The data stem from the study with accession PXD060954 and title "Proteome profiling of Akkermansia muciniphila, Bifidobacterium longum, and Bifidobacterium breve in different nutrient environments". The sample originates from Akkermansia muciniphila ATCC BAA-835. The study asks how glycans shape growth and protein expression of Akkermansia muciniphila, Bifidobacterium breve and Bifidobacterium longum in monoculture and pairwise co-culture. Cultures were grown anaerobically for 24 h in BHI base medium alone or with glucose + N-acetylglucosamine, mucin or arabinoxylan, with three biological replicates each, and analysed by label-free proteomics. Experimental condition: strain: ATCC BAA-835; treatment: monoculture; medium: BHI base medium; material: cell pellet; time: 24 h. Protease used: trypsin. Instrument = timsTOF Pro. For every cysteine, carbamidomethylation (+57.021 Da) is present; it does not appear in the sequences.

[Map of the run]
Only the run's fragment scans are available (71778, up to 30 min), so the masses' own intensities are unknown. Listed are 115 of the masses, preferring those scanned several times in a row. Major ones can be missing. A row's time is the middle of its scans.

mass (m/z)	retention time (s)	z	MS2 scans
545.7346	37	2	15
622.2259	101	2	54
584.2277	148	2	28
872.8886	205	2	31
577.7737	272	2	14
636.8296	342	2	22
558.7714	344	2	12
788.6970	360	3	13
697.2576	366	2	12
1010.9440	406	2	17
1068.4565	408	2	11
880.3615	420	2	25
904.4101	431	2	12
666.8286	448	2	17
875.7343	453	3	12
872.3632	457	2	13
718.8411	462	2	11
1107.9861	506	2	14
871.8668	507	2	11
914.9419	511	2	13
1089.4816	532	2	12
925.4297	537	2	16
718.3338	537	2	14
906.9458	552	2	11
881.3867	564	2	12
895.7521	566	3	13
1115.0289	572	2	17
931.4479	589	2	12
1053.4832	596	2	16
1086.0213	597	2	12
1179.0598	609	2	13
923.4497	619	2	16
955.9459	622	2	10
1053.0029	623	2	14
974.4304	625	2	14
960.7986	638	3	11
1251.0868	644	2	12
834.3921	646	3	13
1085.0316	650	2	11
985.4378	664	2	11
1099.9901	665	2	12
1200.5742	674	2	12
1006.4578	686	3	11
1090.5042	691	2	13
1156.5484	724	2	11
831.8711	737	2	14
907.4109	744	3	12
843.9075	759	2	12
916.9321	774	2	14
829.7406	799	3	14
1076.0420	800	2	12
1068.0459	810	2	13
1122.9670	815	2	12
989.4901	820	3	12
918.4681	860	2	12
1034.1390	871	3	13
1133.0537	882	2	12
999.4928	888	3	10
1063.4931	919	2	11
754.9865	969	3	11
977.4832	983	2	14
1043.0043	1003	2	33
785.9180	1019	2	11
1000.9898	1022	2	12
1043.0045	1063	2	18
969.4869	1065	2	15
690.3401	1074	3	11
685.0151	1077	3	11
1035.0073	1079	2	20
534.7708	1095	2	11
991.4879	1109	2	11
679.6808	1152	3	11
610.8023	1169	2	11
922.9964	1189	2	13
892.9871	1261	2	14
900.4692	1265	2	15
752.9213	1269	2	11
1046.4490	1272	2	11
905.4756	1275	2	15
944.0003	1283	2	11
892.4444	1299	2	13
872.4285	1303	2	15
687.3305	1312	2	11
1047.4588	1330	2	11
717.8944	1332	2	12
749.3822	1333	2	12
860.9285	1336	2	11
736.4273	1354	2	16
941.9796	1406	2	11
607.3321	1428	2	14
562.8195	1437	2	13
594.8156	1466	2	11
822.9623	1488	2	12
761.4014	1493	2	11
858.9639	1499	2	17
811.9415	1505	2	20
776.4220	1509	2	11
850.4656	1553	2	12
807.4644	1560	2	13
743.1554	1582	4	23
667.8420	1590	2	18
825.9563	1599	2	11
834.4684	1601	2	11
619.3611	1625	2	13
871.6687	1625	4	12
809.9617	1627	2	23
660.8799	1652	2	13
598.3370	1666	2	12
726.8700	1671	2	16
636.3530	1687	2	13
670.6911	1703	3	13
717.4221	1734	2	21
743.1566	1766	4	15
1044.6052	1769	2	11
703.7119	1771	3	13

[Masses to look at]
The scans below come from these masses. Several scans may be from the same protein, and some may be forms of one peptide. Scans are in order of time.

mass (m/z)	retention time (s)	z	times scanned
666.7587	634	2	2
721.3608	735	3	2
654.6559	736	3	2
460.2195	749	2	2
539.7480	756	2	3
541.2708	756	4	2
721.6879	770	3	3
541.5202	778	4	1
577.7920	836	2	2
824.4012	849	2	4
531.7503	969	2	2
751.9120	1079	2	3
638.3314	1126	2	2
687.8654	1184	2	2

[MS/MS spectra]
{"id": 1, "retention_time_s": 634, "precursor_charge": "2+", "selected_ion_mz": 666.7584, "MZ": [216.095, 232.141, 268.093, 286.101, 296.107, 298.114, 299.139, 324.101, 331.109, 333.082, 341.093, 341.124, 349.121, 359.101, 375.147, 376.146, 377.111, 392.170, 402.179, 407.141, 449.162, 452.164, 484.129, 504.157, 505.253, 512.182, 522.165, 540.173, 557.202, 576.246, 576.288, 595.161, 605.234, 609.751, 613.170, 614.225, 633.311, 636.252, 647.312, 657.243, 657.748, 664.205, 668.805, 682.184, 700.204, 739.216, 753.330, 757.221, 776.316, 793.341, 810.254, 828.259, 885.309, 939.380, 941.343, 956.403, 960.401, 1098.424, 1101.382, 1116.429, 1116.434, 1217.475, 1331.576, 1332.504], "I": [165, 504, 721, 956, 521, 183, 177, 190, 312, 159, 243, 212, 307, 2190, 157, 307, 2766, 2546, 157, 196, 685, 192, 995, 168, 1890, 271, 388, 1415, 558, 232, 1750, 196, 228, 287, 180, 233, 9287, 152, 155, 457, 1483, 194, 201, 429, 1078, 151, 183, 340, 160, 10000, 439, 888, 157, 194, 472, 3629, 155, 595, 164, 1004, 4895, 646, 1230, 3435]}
Peptide candidates:
* DTCYCGAICGR (confidence 99%)
From: Aldose 1-epimerase (Amuc_1309, B2URP8)
Assigned peaks: 232.141 (y2); 392.170 (y3); 505.253 (y4); 576.288 (y5); 633.311 (y6); 793.341 (y7); 956.403 (y8); 1116.434 (y9); 1217.475 (y10); 377.111 (b3); 540.173 (b4); 700.204 (b5); 757.221 (b6); 828.259 (b7); 941.343 (b8); 1101.382 (b9); 375.147 (y3-NH3); 776.316 (y7-NH3); 939.380 (y8-NH3); 359.101 (b3-H2O); 522.165 (b4-H2O); 682.184 (b5-H2O); 739.216 (b6-H2O); 810.254 (b7-H2O); 349.121 (a3); 512.182 (a4); 657.748 (precursor-H2O 2+); 1332.504 (precursor); 296.107 (int. CY-CO); 324.101 (int. CY); 402.179 (int. CGAI); 484.129 (int. CYC)

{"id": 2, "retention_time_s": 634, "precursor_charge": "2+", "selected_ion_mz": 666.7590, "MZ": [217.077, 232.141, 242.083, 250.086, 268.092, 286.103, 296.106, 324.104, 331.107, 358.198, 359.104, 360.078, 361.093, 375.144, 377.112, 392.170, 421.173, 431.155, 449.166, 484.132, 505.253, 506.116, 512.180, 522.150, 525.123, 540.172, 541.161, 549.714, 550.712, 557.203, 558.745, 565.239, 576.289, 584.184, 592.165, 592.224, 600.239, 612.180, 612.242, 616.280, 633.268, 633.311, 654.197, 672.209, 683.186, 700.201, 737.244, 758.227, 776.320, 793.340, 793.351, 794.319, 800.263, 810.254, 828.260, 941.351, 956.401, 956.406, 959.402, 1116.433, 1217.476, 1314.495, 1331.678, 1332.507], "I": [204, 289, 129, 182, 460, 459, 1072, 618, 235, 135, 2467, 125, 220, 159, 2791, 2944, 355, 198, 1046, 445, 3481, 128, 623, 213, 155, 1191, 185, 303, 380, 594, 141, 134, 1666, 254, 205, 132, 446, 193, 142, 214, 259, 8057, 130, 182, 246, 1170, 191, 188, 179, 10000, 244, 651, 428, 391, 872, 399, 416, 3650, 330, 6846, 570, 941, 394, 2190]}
The same precursor as scan 1 and at about the same time. Shared peaks include that scan's y3, y4, y5, y6, y7, y8, y9 and y10.
Peptide candidates:
* DTCYCGAICGR (confidence 99%)
From: Aldose 1-epimerase (Amuc_1309, B2URP8)
Assigned peaks: 232.141 (y2); 392.170 (y3); 505.253 (y4); 576.289 (y5); 633.311 (y6); 793.340 (y7); 956.406 (y8); 1116.433 (y9); 1217.476 (y10); 377.112 (b3); 540.172 (b4); 700.201 (b5); 828.260 (b7); 941.351 (b8); 375.144 (y3-NH3); 616.280 (y6-NH3); 776.320 (y7-NH3); 600.239 (y10-H2O 2+); 359.104 (b3-H2O); 810.254 (b7-H2O); 512.180 (a4); 672.209 (a5); 800.263 (a7); 1332.507 (precursor); 484.132 (int. CYC)

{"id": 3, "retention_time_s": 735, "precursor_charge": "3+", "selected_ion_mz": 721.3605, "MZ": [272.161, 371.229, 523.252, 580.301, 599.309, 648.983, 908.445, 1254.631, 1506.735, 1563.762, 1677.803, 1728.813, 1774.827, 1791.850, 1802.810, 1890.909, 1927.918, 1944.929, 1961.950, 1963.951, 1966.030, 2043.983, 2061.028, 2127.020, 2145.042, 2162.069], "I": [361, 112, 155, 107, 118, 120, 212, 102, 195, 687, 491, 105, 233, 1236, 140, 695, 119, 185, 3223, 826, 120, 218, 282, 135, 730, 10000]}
Peptide candidates:
* TVAVNNGPNHLHGGIQGFDSK (confidence 90%)
From: Aldose 1-epimerase (Amuc_1309, B2URP8)
Assigned peaks: 908.445 (y9); 523.252 (y10 2+); 1506.735 (y14); 1563.762 (y15); 1677.803 (y16); 1791.850 (y17); 1890.909 (y18); 1961.950 (y19); 2061.028 (y20); 272.161 (b3); 371.229 (b4); 599.309 (b6); 1254.631 (b12); 1774.827 (y17-NH3); 1944.929 (y19-NH3); 2043.983 (y20-NH3); 2162.069 (precursor)

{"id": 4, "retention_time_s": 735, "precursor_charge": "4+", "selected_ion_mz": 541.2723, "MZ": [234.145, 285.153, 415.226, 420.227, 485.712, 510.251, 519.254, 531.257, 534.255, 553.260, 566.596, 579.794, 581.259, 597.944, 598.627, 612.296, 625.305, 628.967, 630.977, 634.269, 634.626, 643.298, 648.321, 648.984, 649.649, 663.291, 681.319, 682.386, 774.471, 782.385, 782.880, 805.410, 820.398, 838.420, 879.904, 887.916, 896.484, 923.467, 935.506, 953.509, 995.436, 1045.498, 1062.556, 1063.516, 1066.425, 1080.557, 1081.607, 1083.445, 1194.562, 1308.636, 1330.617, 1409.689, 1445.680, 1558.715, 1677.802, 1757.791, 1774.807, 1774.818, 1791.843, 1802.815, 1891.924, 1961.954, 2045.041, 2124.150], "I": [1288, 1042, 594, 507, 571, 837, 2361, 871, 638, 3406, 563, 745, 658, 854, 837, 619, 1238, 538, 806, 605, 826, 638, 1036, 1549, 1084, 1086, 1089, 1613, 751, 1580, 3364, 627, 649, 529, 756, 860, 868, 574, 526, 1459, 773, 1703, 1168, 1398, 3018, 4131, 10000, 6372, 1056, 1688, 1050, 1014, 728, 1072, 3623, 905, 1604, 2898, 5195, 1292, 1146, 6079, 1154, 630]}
The same neutral mass as scan 3, at another charge and at about the same time. Shared peaks include scan 3's y16, y17 and y19.
Peptide candidates:
* TVAVNNGPNHLHGGIQGFDSK (confidence 99%)
From: Aldose 1-epimerase (Amuc_1309, B2URP8)
Assigned peaks: 234.145 (y2); 553.260 (y5); 681.319 (y6); 1045.498 (y10); 579.794 (y11 2+); 648.321 (y12 2+); 1409.689 (y13); 782.385 (y15 2+); 1677.802 (y16); 1791.843 (y17); 630.977 (y18 3+); 1961.954 (y19); 805.410 (b16 2+); 1774.818 (y17-NH3); 887.916 (y17-NH3 2+); 285.153 (int. AVN)

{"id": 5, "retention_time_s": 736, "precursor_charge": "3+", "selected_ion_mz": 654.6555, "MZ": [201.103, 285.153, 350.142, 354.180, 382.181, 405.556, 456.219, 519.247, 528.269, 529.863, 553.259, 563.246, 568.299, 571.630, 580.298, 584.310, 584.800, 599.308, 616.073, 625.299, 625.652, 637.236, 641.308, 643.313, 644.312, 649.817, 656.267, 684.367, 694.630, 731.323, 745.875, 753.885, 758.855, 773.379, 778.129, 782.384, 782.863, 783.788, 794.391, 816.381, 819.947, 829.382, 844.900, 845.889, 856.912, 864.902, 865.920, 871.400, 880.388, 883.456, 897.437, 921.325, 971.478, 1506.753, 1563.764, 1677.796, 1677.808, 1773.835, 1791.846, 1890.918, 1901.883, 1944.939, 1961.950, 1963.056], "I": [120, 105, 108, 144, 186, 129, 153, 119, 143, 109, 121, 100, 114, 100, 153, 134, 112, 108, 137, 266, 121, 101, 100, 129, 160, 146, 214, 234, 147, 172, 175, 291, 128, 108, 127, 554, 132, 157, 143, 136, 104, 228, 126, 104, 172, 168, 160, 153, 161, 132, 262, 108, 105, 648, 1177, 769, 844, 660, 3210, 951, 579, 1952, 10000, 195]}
Against scan 3, this peptide measures about 200.12 Da lighter. Recurring here: scan 3's y14, y15, y16, y17 and y18.
Peptide candidates:
* AVNNGPNHLHGGIQGFDSK (confidence 90%)
From: Aldose 1-epimerase (Amuc_1309, B2URP8)
Assigned peaks: 553.259 (y5); 794.391 (y7); 1506.753 (y14); 1563.764 (y15); 782.384 (y15 2+); 1677.808 (y16); 1791.846 (y17); 1890.918 (y18); 285.153 (b3); 456.219 (b5); 864.902 (b17 2+); 773.379 (y15-H2O 2+); 1773.835 (y17-H2O); 519.247 (b10-NH3 2+); 1961.950 (precursor)

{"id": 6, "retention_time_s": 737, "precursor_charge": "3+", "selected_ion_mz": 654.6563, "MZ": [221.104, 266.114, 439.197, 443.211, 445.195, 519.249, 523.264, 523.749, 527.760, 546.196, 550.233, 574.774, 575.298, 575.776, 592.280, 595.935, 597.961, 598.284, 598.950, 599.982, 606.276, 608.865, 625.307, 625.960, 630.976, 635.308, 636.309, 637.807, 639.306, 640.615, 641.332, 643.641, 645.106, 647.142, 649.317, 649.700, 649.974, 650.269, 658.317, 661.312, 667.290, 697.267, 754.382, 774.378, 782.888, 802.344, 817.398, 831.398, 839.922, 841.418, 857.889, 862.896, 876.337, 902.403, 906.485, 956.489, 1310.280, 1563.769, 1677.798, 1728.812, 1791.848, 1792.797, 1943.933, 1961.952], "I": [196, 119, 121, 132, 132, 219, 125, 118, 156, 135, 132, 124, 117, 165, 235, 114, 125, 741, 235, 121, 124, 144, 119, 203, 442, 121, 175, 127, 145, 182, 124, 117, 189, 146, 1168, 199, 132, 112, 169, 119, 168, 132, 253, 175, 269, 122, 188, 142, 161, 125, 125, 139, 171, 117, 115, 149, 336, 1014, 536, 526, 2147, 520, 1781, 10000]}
The same precursor as scan 5 and at about the same time. Recurring here: that scan's y15, y16 and y17.
Peptide candidates:
* AVNNGPNHLHGGIQGFDSK (confidence 50%)
From: Aldose 1-epimerase (Amuc_1309, B2URP8), if the peptide is right
Assigned peaks: 523.264 (y10 2+); 1563.769 (y15); 1677.798 (y16); 1791.848 (y17); 630.976 (y18 3+); 527.760 (b10 2+); 641.332 (b13 2+); 1728.812 (b17); 439.197 (b5-NH3); 649.317 (b7-H2O); 519.249 (b10-NH3 2+); 575.776 (b12-H2O 2+); 1961.952 (precursor)

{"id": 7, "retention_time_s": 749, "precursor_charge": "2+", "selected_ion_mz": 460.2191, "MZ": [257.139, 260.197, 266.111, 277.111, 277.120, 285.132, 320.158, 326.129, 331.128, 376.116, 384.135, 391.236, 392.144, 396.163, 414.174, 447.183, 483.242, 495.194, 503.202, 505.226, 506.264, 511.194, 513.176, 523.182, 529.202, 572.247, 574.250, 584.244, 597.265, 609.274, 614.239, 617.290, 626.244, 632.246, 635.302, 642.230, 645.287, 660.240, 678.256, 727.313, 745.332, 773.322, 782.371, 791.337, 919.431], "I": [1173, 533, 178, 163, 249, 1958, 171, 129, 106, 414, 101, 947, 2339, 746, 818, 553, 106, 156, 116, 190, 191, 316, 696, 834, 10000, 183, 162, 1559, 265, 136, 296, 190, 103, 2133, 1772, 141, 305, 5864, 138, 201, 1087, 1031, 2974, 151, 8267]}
Peptide candidates:
* HFEDMLK (confidence 99%)
From: Aldose 1-epimerase (Amuc_1309, B2URP8)
Assigned peaks: 260.197 (y2); 391.236 (y3); 506.264 (y4); 635.302 (y5); 782.371 (y6); 285.132 (b2); 414.174 (b3); 529.202 (b4); 660.240 (b5); 773.322 (b6); 617.290 (y5-H2O); 396.163 (b3-H2O); 511.194 (b4-H2O); 642.230 (b5-H2O); 257.139 (a2); 632.246 (a5); 745.332 (a6); 919.431 (precursor); 376.116 (int. EDM); 392.144 (int. FED); 523.182 (int. FEDM)

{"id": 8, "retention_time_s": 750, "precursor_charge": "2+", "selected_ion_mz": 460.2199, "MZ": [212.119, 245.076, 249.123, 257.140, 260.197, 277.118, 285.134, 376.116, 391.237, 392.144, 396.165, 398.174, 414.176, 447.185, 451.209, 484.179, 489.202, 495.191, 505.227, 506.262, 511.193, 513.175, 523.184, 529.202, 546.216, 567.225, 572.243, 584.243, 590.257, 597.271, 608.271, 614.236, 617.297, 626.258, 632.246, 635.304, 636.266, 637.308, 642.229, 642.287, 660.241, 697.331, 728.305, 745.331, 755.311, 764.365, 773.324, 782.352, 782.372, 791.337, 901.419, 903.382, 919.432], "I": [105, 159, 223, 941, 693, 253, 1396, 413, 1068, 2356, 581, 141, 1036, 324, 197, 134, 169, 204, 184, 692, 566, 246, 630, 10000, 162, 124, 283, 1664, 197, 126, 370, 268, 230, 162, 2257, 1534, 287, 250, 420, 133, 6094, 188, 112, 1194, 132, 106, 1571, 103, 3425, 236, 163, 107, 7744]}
The same precursor as scan 7 and at about the same time. Shared peaks include that scan's b4, b5, b6, y2, y3, y4, y5 and y6.
Peptide candidates:
* HFEDMLK (confidence 99%)
From: Aldose 1-epimerase (Amuc_1309, B2URP8)
Assigned peaks: 260.197 (y2); 391.237 (y3); 506.262 (y4); 635.304 (y5); 782.372 (y6); 285.134 (b2); 414.176 (b3); 529.202 (b4); 660.241 (b5); 773.324 (b6); 617.297 (y5-H2O); 764.365 (y6-H2O); 396.165 (b3-H2O); 511.193 (b4-H2O); 642.229 (b5-H2O); 755.311 (b6-H2O); 257.140 (a2); 632.246 (a5); 745.331 (a6); 451.209 (precursor-H2O 2+); 919.432 (precursor); 245.076 (int. ED); 249.123 (int. FE-CO); 277.118 (int. FE); 376.116 (int. EDM); 392.144 (int. FED); 489.202 (int. EDML); 523.184 (int. FEDM)

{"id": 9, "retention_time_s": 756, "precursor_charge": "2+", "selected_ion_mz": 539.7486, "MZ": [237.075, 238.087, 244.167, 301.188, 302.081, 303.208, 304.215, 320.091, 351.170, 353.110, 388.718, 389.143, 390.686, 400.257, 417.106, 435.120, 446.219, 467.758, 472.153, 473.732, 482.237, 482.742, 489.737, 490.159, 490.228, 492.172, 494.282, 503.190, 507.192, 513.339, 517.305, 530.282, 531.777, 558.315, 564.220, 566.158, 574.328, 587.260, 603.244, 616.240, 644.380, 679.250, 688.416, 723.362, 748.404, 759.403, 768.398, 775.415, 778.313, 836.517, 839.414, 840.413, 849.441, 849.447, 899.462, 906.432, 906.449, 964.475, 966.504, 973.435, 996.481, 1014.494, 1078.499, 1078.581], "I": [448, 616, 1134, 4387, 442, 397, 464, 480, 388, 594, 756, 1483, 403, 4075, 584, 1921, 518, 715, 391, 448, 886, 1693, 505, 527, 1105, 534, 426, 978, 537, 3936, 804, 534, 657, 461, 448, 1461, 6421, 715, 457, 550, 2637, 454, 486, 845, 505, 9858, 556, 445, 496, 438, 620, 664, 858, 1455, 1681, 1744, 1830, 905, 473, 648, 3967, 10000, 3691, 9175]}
Peptide candidates:
* DGM[Oxidation]DMIVGPK (confidence 99%)
From: Aldose 1-epimerase (Amuc_1309, B2URP8)
Assigned peaks: 244.167 (y2); 301.188 (y3); 400.257 (y4); 513.339 (y5); 644.380 (y6); 759.403 (y7); 906.449 (y8); 482.237 (y9 2+); 320.091 (b3); 435.120 (b4); 566.158 (b5); 679.250 (b6); 778.313 (b7); 899.462 (y9-CH4SO); 473.732 (y9-NH3 2+); 302.081 (b3-H2O); 417.106 (b4-H2O); 1078.499 (precursor); 507.192 (int. M[Oxidation]DMI)

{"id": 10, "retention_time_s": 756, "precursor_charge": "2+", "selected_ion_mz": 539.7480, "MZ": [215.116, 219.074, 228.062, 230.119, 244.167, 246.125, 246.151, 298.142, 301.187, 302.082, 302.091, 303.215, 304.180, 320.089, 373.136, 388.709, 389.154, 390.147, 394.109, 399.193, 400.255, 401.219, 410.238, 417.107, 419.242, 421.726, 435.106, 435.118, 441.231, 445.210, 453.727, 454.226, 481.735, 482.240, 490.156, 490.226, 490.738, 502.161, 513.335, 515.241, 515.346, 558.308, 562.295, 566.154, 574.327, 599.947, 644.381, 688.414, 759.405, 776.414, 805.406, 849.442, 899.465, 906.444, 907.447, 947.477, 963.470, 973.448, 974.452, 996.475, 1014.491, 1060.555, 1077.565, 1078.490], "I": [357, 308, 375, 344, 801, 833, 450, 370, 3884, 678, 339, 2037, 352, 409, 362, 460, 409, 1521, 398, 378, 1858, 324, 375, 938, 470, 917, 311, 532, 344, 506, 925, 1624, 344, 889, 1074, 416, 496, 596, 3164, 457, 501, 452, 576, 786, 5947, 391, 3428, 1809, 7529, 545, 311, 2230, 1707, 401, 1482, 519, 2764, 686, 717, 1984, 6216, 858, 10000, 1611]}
The same precursor as scan 9 and at about the same time. Recurring here: that scan's y2, y3, y4, y5, y6, y7, y8 and y9 2+.
Peptide candidates:
* DGM[Oxidation]DMIVGPK (confidence 99%)
From: Aldose 1-epimerase (Amuc_1309, B2URP8)
Assigned peaks: 244.167 (y2); 301.187 (y3); 400.255 (y4); 513.335 (y5); 644.381 (y6); 759.405 (y7); 906.444 (y8); 453.727 (y8 2+); 963.470 (y9); 482.240 (y9 2+); 320.089 (b3); 435.118 (b4); 566.154 (b5); 421.726 (y8-CH4SO 2+); 445.210 (y8-NH3 2+); 899.465 (y9-CH4SO); 302.082 (b3-H2O); 417.107 (b4-H2O); 502.161 (b5-CH4SO); 1078.490 (precursor); 394.109 (int. M[Oxidation]DM); 401.219 (int. MIVG)

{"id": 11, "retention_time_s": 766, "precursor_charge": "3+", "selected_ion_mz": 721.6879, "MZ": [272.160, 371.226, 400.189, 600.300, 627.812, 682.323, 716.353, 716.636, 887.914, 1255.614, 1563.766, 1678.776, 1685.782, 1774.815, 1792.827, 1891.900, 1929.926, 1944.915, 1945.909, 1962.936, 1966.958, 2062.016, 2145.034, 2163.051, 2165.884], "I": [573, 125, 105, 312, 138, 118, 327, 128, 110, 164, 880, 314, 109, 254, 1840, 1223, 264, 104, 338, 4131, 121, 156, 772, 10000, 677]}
Compared with scan 4, this peptide measures about 0.98 Da heavier. Shifted by that mass: scan 4's y16 to 1678.776, y17 to 1792.827, y19 to 1962.936.
Peptide candidates:
* TVAVNN[Deamidated]GPNHLHGGIQGFDSK (confidence 85%)
* TVAVN[Deamidated]NGPNHLHGGIQGFDSK (confidence 5%)
From: Aldose 1-epimerase (Amuc_1309, B2URP8)
Assigned peaks for the leading candidate: 1563.766 (y15); 1678.776 (y16); 1792.827 (y17); 1891.900 (y18); 1962.936 (y19); 2062.016 (y20); 272.160 (b3); 371.226 (b4); 600.300 (b6); 1255.614 (b12); 1929.926 (b19); 1774.815 (y17-H2O); 887.914 (y17-H2O 2+); 1944.915 (y19-H2O); 1945.909 (y19-NH3); 2163.051 (precursor)

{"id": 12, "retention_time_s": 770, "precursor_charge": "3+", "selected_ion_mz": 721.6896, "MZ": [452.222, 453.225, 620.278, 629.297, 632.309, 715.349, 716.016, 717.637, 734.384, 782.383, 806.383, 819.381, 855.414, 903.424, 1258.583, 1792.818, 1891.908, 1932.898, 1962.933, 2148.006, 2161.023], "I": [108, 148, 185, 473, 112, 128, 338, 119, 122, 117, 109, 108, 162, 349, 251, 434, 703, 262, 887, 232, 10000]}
Peptide candidates:
* TVAVNN[Deamidated]GPNHLHGGIQGFDSK (confidence 30%)
* TVAVN[Deamidated]NGPNHLHGGIQGFDSK (confidence 5%)
From: Aldose 1-epimerase (Amuc_1309, B2URP8), if the peptide is right
Assigned peaks for the leading candidate: 782.383 (y15 2+); 1792.818 (y17); 1891.908 (y18); 1962.933 (y19); 716.016 (precursor-NH3 3+)

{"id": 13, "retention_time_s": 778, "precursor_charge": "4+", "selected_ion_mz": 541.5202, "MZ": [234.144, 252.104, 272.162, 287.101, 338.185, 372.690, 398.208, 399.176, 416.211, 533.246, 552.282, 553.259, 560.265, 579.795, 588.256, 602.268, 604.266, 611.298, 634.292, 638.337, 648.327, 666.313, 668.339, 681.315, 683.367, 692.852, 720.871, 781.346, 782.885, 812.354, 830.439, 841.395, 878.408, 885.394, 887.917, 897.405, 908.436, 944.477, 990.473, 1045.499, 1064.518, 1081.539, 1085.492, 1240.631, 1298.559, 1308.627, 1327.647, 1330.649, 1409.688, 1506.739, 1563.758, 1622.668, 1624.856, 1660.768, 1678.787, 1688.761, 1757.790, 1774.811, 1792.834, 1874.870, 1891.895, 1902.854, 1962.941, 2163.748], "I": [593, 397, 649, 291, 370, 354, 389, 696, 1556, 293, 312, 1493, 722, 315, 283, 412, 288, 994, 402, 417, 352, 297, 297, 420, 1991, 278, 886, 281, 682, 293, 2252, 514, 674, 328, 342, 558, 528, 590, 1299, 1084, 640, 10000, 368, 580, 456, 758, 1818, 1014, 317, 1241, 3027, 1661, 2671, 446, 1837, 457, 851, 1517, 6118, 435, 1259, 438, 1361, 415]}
Same neutral mass as scan 11, in a different charge state and at about the same time. Shared peaks include scan 11's b3, y15, y16, y17, y18 and y19.
Peptide candidates:
* TVAVNN[Deamidated]GPNHLHGGIQGFDSK (confidence 65%)
* TVAVN[Deamidated]NGPNHLHGGIQGFDSK (confidence 15%)
* TVAVNNGPNHLHGGIQGFDSK via the M+1 peak (confidence 5%)
From: Aldose 1-epimerase (Amuc_1309, B2URP8)
Assigned peaks for the leading candidate: 234.144 (y2); 553.259 (y5); 681.315 (y6); 908.436 (y9); 1045.499 (y10); 579.795 (y11 2+); 648.327 (y12 2+); 1409.688 (y13); 1506.739 (y14); 1563.758 (y15); 1678.787 (y16); 560.265 (y16 3+); 1792.834 (y17); 1891.895 (y18); 1962.941 (y19); 272.162 (b3); 1660.768 (y16-H2O); 1774.811 (y17-H2O); 887.917 (y17-H2O 2+); 1874.870 (y18-NH3)

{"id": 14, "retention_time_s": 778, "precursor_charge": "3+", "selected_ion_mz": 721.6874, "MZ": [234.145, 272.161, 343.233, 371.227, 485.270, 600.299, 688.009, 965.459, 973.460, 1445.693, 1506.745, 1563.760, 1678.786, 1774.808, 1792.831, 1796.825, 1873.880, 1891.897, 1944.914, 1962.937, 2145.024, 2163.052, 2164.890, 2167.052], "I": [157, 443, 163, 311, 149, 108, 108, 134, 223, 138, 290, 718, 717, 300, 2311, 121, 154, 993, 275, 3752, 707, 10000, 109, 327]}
The same precursor as scan 11 and at about the same time. Recurring here: scan 11's b3, b4, b6, y15, y16, y17, y18 and y19.
Peptide candidates:
* TVAVNN[Deamidated]GPNHLHGGIQGFDSK (confidence 90%)
From: Aldose 1-epimerase (Amuc_1309, B2URP8)
Assigned peaks: 234.145 (y2); 1506.745 (y14); 1563.760 (y15); 1678.786 (y16); 1792.831 (y17); 1891.897 (y18); 1962.937 (y19); 688.009 (y20 3+); 272.161 (b3); 371.227 (b4); 485.270 (b5); 600.299 (b6); 965.459 (b19 2+); 1774.808 (y17-H2O); 1873.880 (y18-H2O); 1944.914 (y19-H2O); 973.460 (y19-NH3 2+); 343.233 (a4); 2163.052 (precursor)

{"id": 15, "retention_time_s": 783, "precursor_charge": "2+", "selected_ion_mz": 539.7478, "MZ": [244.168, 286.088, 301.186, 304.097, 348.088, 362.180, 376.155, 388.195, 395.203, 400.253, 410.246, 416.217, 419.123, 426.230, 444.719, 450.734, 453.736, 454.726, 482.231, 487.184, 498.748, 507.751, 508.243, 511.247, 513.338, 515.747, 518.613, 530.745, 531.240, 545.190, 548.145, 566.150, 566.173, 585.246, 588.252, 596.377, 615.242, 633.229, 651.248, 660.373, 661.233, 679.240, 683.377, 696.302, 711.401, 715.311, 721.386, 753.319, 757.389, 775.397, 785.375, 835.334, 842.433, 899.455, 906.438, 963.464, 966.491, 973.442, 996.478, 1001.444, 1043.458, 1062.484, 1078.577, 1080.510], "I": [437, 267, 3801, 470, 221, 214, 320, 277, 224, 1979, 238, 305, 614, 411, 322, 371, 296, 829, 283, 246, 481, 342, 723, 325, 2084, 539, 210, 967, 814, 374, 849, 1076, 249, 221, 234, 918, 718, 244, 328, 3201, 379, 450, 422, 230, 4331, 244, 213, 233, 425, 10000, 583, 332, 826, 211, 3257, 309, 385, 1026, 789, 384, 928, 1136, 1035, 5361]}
Same precursor as scan 10 and at about the same time. A modification may sit on another residue here, which would move the fragments between the two sites. The peaks in common include scan 10's b5, y2, y3, y4, y5, y8, y9 and y9 2+.
Peptide candidates:
* DGMDM[Oxidation]IVGPK (confidence 99%)
From: Aldose 1-epimerase (Amuc_1309, B2URP8)
Assigned peaks: 244.168 (y2); 301.186 (y3); 400.253 (y4); 513.338 (y5); 660.373 (y6); 775.397 (y7); 906.438 (y8); 963.464 (y9); 482.231 (y9 2+); 304.097 (b3); 419.123 (b4); 566.150 (b5); 679.240 (b6); 835.334 (b8); 596.377 (y6-CH4SO); 711.401 (y7-CH4SO); 757.389 (y7-H2O); 444.719 (y8-H2O 2+); 286.088 (b3-H2O); 548.145 (b5-H2O); 615.242 (b6-CH4SO); 661.233 (b6-H2O); 651.248 (a6); 507.751 (precursor-CH4SO 2+); 530.745 (precursor-H2O 2+); 531.240 (precursor-NH3 2+); 376.155 (int. DM[Oxidation]I)

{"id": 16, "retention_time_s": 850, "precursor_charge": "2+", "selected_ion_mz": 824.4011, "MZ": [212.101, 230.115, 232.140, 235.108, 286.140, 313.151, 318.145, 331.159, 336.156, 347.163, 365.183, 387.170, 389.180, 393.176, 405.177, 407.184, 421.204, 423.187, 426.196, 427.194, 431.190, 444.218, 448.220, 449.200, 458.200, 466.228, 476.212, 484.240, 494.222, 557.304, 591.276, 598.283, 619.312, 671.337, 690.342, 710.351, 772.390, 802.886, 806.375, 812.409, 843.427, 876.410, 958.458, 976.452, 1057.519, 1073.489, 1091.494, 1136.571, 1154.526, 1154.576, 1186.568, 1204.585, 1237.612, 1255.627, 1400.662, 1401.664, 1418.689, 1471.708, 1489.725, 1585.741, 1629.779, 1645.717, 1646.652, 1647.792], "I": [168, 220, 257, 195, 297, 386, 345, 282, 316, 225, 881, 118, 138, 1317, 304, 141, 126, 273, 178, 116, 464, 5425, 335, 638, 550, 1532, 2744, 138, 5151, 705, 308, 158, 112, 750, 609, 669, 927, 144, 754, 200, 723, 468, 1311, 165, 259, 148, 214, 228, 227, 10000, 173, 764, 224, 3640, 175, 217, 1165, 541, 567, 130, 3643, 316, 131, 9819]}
Peptide candidates:
* ASAYTPVDATNIPDGR (confidence 99%)
From: Aldose 1-epimerase (Amuc_1309, B2URP8)
Assigned peaks: 232.140 (y2); 347.163 (y3); 444.218 (y4); 557.304 (y5); 671.337 (y6); 772.390 (y7); 843.427 (y8); 958.458 (y9); 1057.519 (y10); 1154.576 (y11); 1255.627 (y12); 1418.689 (y13); 1489.725 (y14); 230.115 (b3); 393.176 (b4); 494.222 (b5); 591.276 (b6); 690.342 (b7); 876.410 (b9); 1091.494 (b11); 1204.585 (b12); 427.194 (y4-NH3); 1136.571 (y11-H2O); 1237.612 (y12-H2O); 619.312 (y12-H2O 2+); 1400.662 (y13-H2O); 1401.664 (y13-NH3); 1471.708 (y14-H2O); 212.101 (b3-H2O); 476.212 (b5-H2O); 1073.489 (b11-H2O); 1186.568 (b12-H2O); 365.183 (a4); 466.228 (a5); 1647.792 (precursor); 235.108 (int. AY); 286.140 (int. VDA); 318.145 (int. AYT-H2O); 336.156 (int. AYT); 423.187 (int. SAYT); 484.240 (int. PVDAT); 598.283 (int. PVDATN)

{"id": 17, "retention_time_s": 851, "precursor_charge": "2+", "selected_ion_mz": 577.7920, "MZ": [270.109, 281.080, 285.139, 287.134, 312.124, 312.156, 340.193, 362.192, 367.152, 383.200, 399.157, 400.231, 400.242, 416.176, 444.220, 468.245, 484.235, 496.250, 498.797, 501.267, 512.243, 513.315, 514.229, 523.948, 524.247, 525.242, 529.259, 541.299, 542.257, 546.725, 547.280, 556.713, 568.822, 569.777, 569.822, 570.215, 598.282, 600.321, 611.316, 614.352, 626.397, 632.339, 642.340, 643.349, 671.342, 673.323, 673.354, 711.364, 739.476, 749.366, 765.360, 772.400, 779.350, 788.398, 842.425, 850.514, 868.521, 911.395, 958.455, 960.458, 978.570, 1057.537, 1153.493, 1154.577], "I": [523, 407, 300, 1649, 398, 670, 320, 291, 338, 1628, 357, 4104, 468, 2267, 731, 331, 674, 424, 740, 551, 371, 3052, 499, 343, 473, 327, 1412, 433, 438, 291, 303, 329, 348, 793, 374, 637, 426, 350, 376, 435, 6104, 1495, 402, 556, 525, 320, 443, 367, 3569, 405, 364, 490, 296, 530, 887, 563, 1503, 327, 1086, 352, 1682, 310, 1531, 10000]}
Against scan 16, the neutral mass is about 493.22 Da lighter. The peaks in common include that scan's y4, y6, y7, y9 and y10. Moved by the same mass: scan 16's b11 to 598.282 (b6 here), b12 to 711.364 (b7 here).
Peptide candidates:
* PVDATNIPDGR (confidence 75%)
From: Aldose 1-epimerase (Amuc_1309, B2URP8), if the peptide is right
Assigned peaks: 444.220 (y4); 671.342 (y6); 772.400 (y7); 958.455 (y9); 1057.537 (y10); 529.259 (y10 2+); 312.156 (b3); 484.235 (b5); 598.282 (b6); 711.364 (b7); 1154.577 (precursor)

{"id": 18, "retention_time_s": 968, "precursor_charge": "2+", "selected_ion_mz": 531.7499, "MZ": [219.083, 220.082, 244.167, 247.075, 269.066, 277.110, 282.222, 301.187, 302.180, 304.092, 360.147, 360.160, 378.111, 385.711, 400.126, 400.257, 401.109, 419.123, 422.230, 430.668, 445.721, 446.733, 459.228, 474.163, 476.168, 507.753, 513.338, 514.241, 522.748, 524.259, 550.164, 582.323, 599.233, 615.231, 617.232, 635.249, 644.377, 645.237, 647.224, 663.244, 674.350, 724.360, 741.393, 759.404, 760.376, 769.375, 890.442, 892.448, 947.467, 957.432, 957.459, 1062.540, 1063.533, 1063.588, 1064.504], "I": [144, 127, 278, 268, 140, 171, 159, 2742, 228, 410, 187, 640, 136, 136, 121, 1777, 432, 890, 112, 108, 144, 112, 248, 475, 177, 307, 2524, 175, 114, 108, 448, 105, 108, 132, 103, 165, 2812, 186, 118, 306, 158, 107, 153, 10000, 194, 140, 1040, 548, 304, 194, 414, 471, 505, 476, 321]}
Compared with scan 15, the neutral mass is about 16.00 Da lighter. Shared peaks include that scan's b3, b4, y2, y3, y4 and y5. Moved by the same mass: that scan's b5 to 550.164, b6 to 663.244, y6 to 644.377, y7 to 759.404, y8 to 890.442.
Peptide candidates:
* DGMDMIVGPK (confidence 99%)
From: Aldose 1-epimerase (Amuc_1309, B2URP8)
Assigned peaks: 244.167 (y2); 301.187 (y3); 400.257 (y4); 513.338 (y5); 644.377 (y6); 759.404 (y7); 890.442 (y8); 445.721 (y8 2+); 947.467 (y9); 304.092 (b3); 419.123 (b4); 550.164 (b5); 663.244 (b6); 741.393 (y7-H2O); 401.109 (b4-H2O); 645.237 (b6-H2O); 635.249 (a6); 522.748 (precursor-H2O 2+); 247.075 (int. MD); 360.160 (int. DMI); 378.111 (int. MDM); 459.228 (int. DMIV)

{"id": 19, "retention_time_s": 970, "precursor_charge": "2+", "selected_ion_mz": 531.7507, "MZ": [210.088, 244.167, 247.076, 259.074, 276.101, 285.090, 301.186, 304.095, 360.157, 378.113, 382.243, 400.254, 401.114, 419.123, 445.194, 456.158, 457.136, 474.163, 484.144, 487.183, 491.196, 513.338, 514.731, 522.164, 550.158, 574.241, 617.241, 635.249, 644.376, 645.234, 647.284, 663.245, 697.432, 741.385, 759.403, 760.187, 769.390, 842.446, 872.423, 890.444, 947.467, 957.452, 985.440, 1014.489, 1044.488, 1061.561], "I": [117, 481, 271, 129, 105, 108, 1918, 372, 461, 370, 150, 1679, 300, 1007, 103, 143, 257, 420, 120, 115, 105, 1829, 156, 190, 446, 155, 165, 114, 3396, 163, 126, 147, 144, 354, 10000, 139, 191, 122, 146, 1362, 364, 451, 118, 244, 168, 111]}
Same precursor as scan 18 and at about the same time. The peaks in common include scan 18's y2, y3, y4, y5, y6, y7, y8 and y9.
Peptide candidates:
* DGMDMIVGPK (confidence 99%)
From: Aldose 1-epimerase (Amuc_1309, B2URP8)
Assigned peaks: 244.167 (y2); 301.186 (y3); 400.254 (y4); 513.338 (y5); 644.376 (y6); 759.403 (y7); 890.444 (y8); 947.467 (y9); 304.095 (b3); 419.123 (b4); 550.158 (b5); 663.245 (b6); 382.243 (y4-H2O); 401.114 (b4-H2O); 645.234 (b6-H2O); 276.101 (a3); 522.164 (a5); 635.249 (a6); 247.076 (int. MD); 360.157 (int. DMI); 378.113 (int. MDM); 491.196 (int. MDMI)

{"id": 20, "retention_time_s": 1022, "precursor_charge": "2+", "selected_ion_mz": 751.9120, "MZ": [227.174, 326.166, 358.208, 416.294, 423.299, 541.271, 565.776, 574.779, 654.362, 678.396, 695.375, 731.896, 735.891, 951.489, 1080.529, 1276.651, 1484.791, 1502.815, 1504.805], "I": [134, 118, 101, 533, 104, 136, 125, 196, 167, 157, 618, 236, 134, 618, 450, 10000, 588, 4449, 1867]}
Peptide candidates:
* ILPVEGTDFDLRK (confidence 99%)
From: Aldose 1-epimerase (Amuc_1309, B2URP8)
Assigned peaks: 416.294 (y3); 678.396 (y5); 951.489 (y8); 1080.529 (y9); 1276.651 (y11); 695.375 (y12 2+); 227.174 (b2); 423.299 (b4); 1502.815 (precursor)

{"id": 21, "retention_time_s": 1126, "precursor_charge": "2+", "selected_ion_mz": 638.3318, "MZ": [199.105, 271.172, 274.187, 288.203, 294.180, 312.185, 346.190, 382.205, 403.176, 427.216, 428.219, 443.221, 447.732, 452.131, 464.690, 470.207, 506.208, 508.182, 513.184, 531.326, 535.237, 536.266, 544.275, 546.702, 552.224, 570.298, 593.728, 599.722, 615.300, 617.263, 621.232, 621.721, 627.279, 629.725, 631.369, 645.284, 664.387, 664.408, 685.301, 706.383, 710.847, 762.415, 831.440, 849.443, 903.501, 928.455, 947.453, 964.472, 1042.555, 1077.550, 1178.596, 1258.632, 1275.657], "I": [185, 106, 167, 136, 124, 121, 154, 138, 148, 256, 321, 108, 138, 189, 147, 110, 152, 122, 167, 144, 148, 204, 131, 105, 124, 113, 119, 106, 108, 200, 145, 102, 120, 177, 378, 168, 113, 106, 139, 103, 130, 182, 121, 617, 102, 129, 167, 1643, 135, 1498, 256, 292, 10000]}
Peptide candidates:
* PTIDSMTLEIR (confidence 99%)
From: Aldose 1-epimerase (Amuc_1309, B2URP8)
Assigned peaks: 288.203 (y2); 631.369 (y5); 762.415 (y6); 849.443 (y7); 964.472 (y8); 1077.550 (y9); 1178.596 (y10); 199.105 (b2); 312.185 (b3); 427.216 (b4); 645.284 (b6); 271.172 (y2-NH3); 831.440 (y7-H2O); 947.453 (y8-NH3); 294.180 (b3-H2O); 627.279 (b6-H2O); 1275.657 (precursor)

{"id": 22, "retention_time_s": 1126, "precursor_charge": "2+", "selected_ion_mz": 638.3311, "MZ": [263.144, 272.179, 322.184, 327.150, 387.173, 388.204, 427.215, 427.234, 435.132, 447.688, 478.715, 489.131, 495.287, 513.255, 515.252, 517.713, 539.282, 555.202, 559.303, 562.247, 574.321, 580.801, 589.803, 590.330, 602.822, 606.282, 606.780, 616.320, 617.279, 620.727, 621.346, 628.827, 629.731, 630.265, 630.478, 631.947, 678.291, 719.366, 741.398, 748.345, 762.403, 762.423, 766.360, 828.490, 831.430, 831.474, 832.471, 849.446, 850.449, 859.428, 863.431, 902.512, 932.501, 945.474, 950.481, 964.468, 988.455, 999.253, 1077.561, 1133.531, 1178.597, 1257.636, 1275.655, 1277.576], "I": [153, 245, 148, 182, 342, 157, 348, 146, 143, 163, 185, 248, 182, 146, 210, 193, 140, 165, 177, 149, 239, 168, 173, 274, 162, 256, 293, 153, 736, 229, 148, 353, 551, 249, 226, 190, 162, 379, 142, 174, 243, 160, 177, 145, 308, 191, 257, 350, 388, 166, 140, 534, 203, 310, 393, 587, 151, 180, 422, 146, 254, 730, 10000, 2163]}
The same precursor as scan 21 and at about the same time. Recurring here: scan 21's b4, y6, y7, y8, y9 and y10.
Peptide candidates:
* PTIDSMTLEIR (confidence 90%)
From: Aldose 1-epimerase (Amuc_1309, B2URP8)
Assigned peaks: 762.423 (y6); 849.446 (y7); 964.468 (y8); 1077.561 (y9); 539.282 (y9 2+); 1178.597 (y10); 589.803 (y10 2+); 427.215 (b4); 859.428 (b8); 988.455 (b9); 831.430 (y7-H2O); 580.801 (y10-H2O 2+); 1275.655 (precursor)

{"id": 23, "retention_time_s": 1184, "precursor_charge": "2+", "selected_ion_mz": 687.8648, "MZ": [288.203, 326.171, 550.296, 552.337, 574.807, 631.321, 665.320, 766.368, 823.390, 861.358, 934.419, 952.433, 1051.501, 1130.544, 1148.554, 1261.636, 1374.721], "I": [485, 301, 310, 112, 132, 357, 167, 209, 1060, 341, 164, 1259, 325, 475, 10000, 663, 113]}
Relative to scan 20, this peptide measures about 128.09 Da lighter. Shifted by that mass: scan 20's y3 to 288.203 (y2 here), y5 to 550.296 (y4 here), y8 to 823.390 (y7 here), y9 to 952.433 (y8 here), y11 to 1148.554 (y10 here).
Peptide candidates:
* ILPVEGTDFDLR (confidence 99%)
From: Aldose 1-epimerase (Amuc_1309, B2URP8)
Assigned peaks: 288.203 (y2); 550.296 (y4); 665.320 (y5); 766.368 (y6); 823.390 (y7); 952.433 (y8); 1051.501 (y9); 1148.554 (y10); 1261.636 (y11); 631.321 (y11 2+); 552.337 (b5); 934.419 (y8-H2O); 1130.544 (y10-H2O); 1374.721 (precursor); 326.171 (int. PVE)

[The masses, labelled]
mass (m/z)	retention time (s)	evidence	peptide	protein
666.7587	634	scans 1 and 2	DTCYCGAICGR	Aldose 1-epimerase (B2URP8)
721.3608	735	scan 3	TVAVNNGPNHLHGGIQGFDSK	Aldose 1-epimerase (B2URP8)
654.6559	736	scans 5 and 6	AVNNGPNHLHGGIQGFDSK	Aldose 1-epimerase (B2URP8)
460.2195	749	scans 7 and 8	HFEDMLK	Aldose 1-epimerase (B2URP8)
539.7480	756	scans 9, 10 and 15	DGMDM[Oxidation]IVGPK	Aldose 1-epimerase (B2URP8)
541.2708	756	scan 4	TVAVNNGPNHLHGGIQGFDSK	Aldose 1-epimerase (B2URP8)
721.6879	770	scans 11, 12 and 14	TVAVNN[Deamidated]GPNHLHGGIQGFDSK	Aldose 1-epimerase (B2URP8)
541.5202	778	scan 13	TVAVNN[Deamidated]GPNHLHGGIQGFDSK (modification uncertain)	Aldose 1-epimerase (B2URP8)
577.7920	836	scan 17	PVDATNIPDGR (uncertain)	Aldose 1-epimerase (B2URP8), if the peptide is right
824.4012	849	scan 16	ASAYTPVDATNIPDGR	Aldose 1-epimerase (B2URP8)
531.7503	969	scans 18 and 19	DGMDMIVGPK	Aldose 1-epimerase (B2URP8)
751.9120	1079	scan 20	ILPVEGTDFDLRK	Aldose 1-epimerase (B2URP8)
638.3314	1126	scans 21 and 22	PTIDSMTLEIR	Aldose 1-epimerase (B2URP8)
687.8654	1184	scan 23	ILPVEGTDFDLR	Aldose 1-epimerase (B2URP8)

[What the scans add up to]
- Scans 1, 2, 3, 4, 5, 7, 8, 9, 10, 11, 13, 14, 15, 16, 18, 19, 20, 21, 22 and 23: 9 peptides of Aldose 1-epimerase (Amuc_1309, B2URP8). These scans cover residues 39-66, 84-104 and 174-213 of its 319 residues. Scans 6, 12 and 17 may belong here too.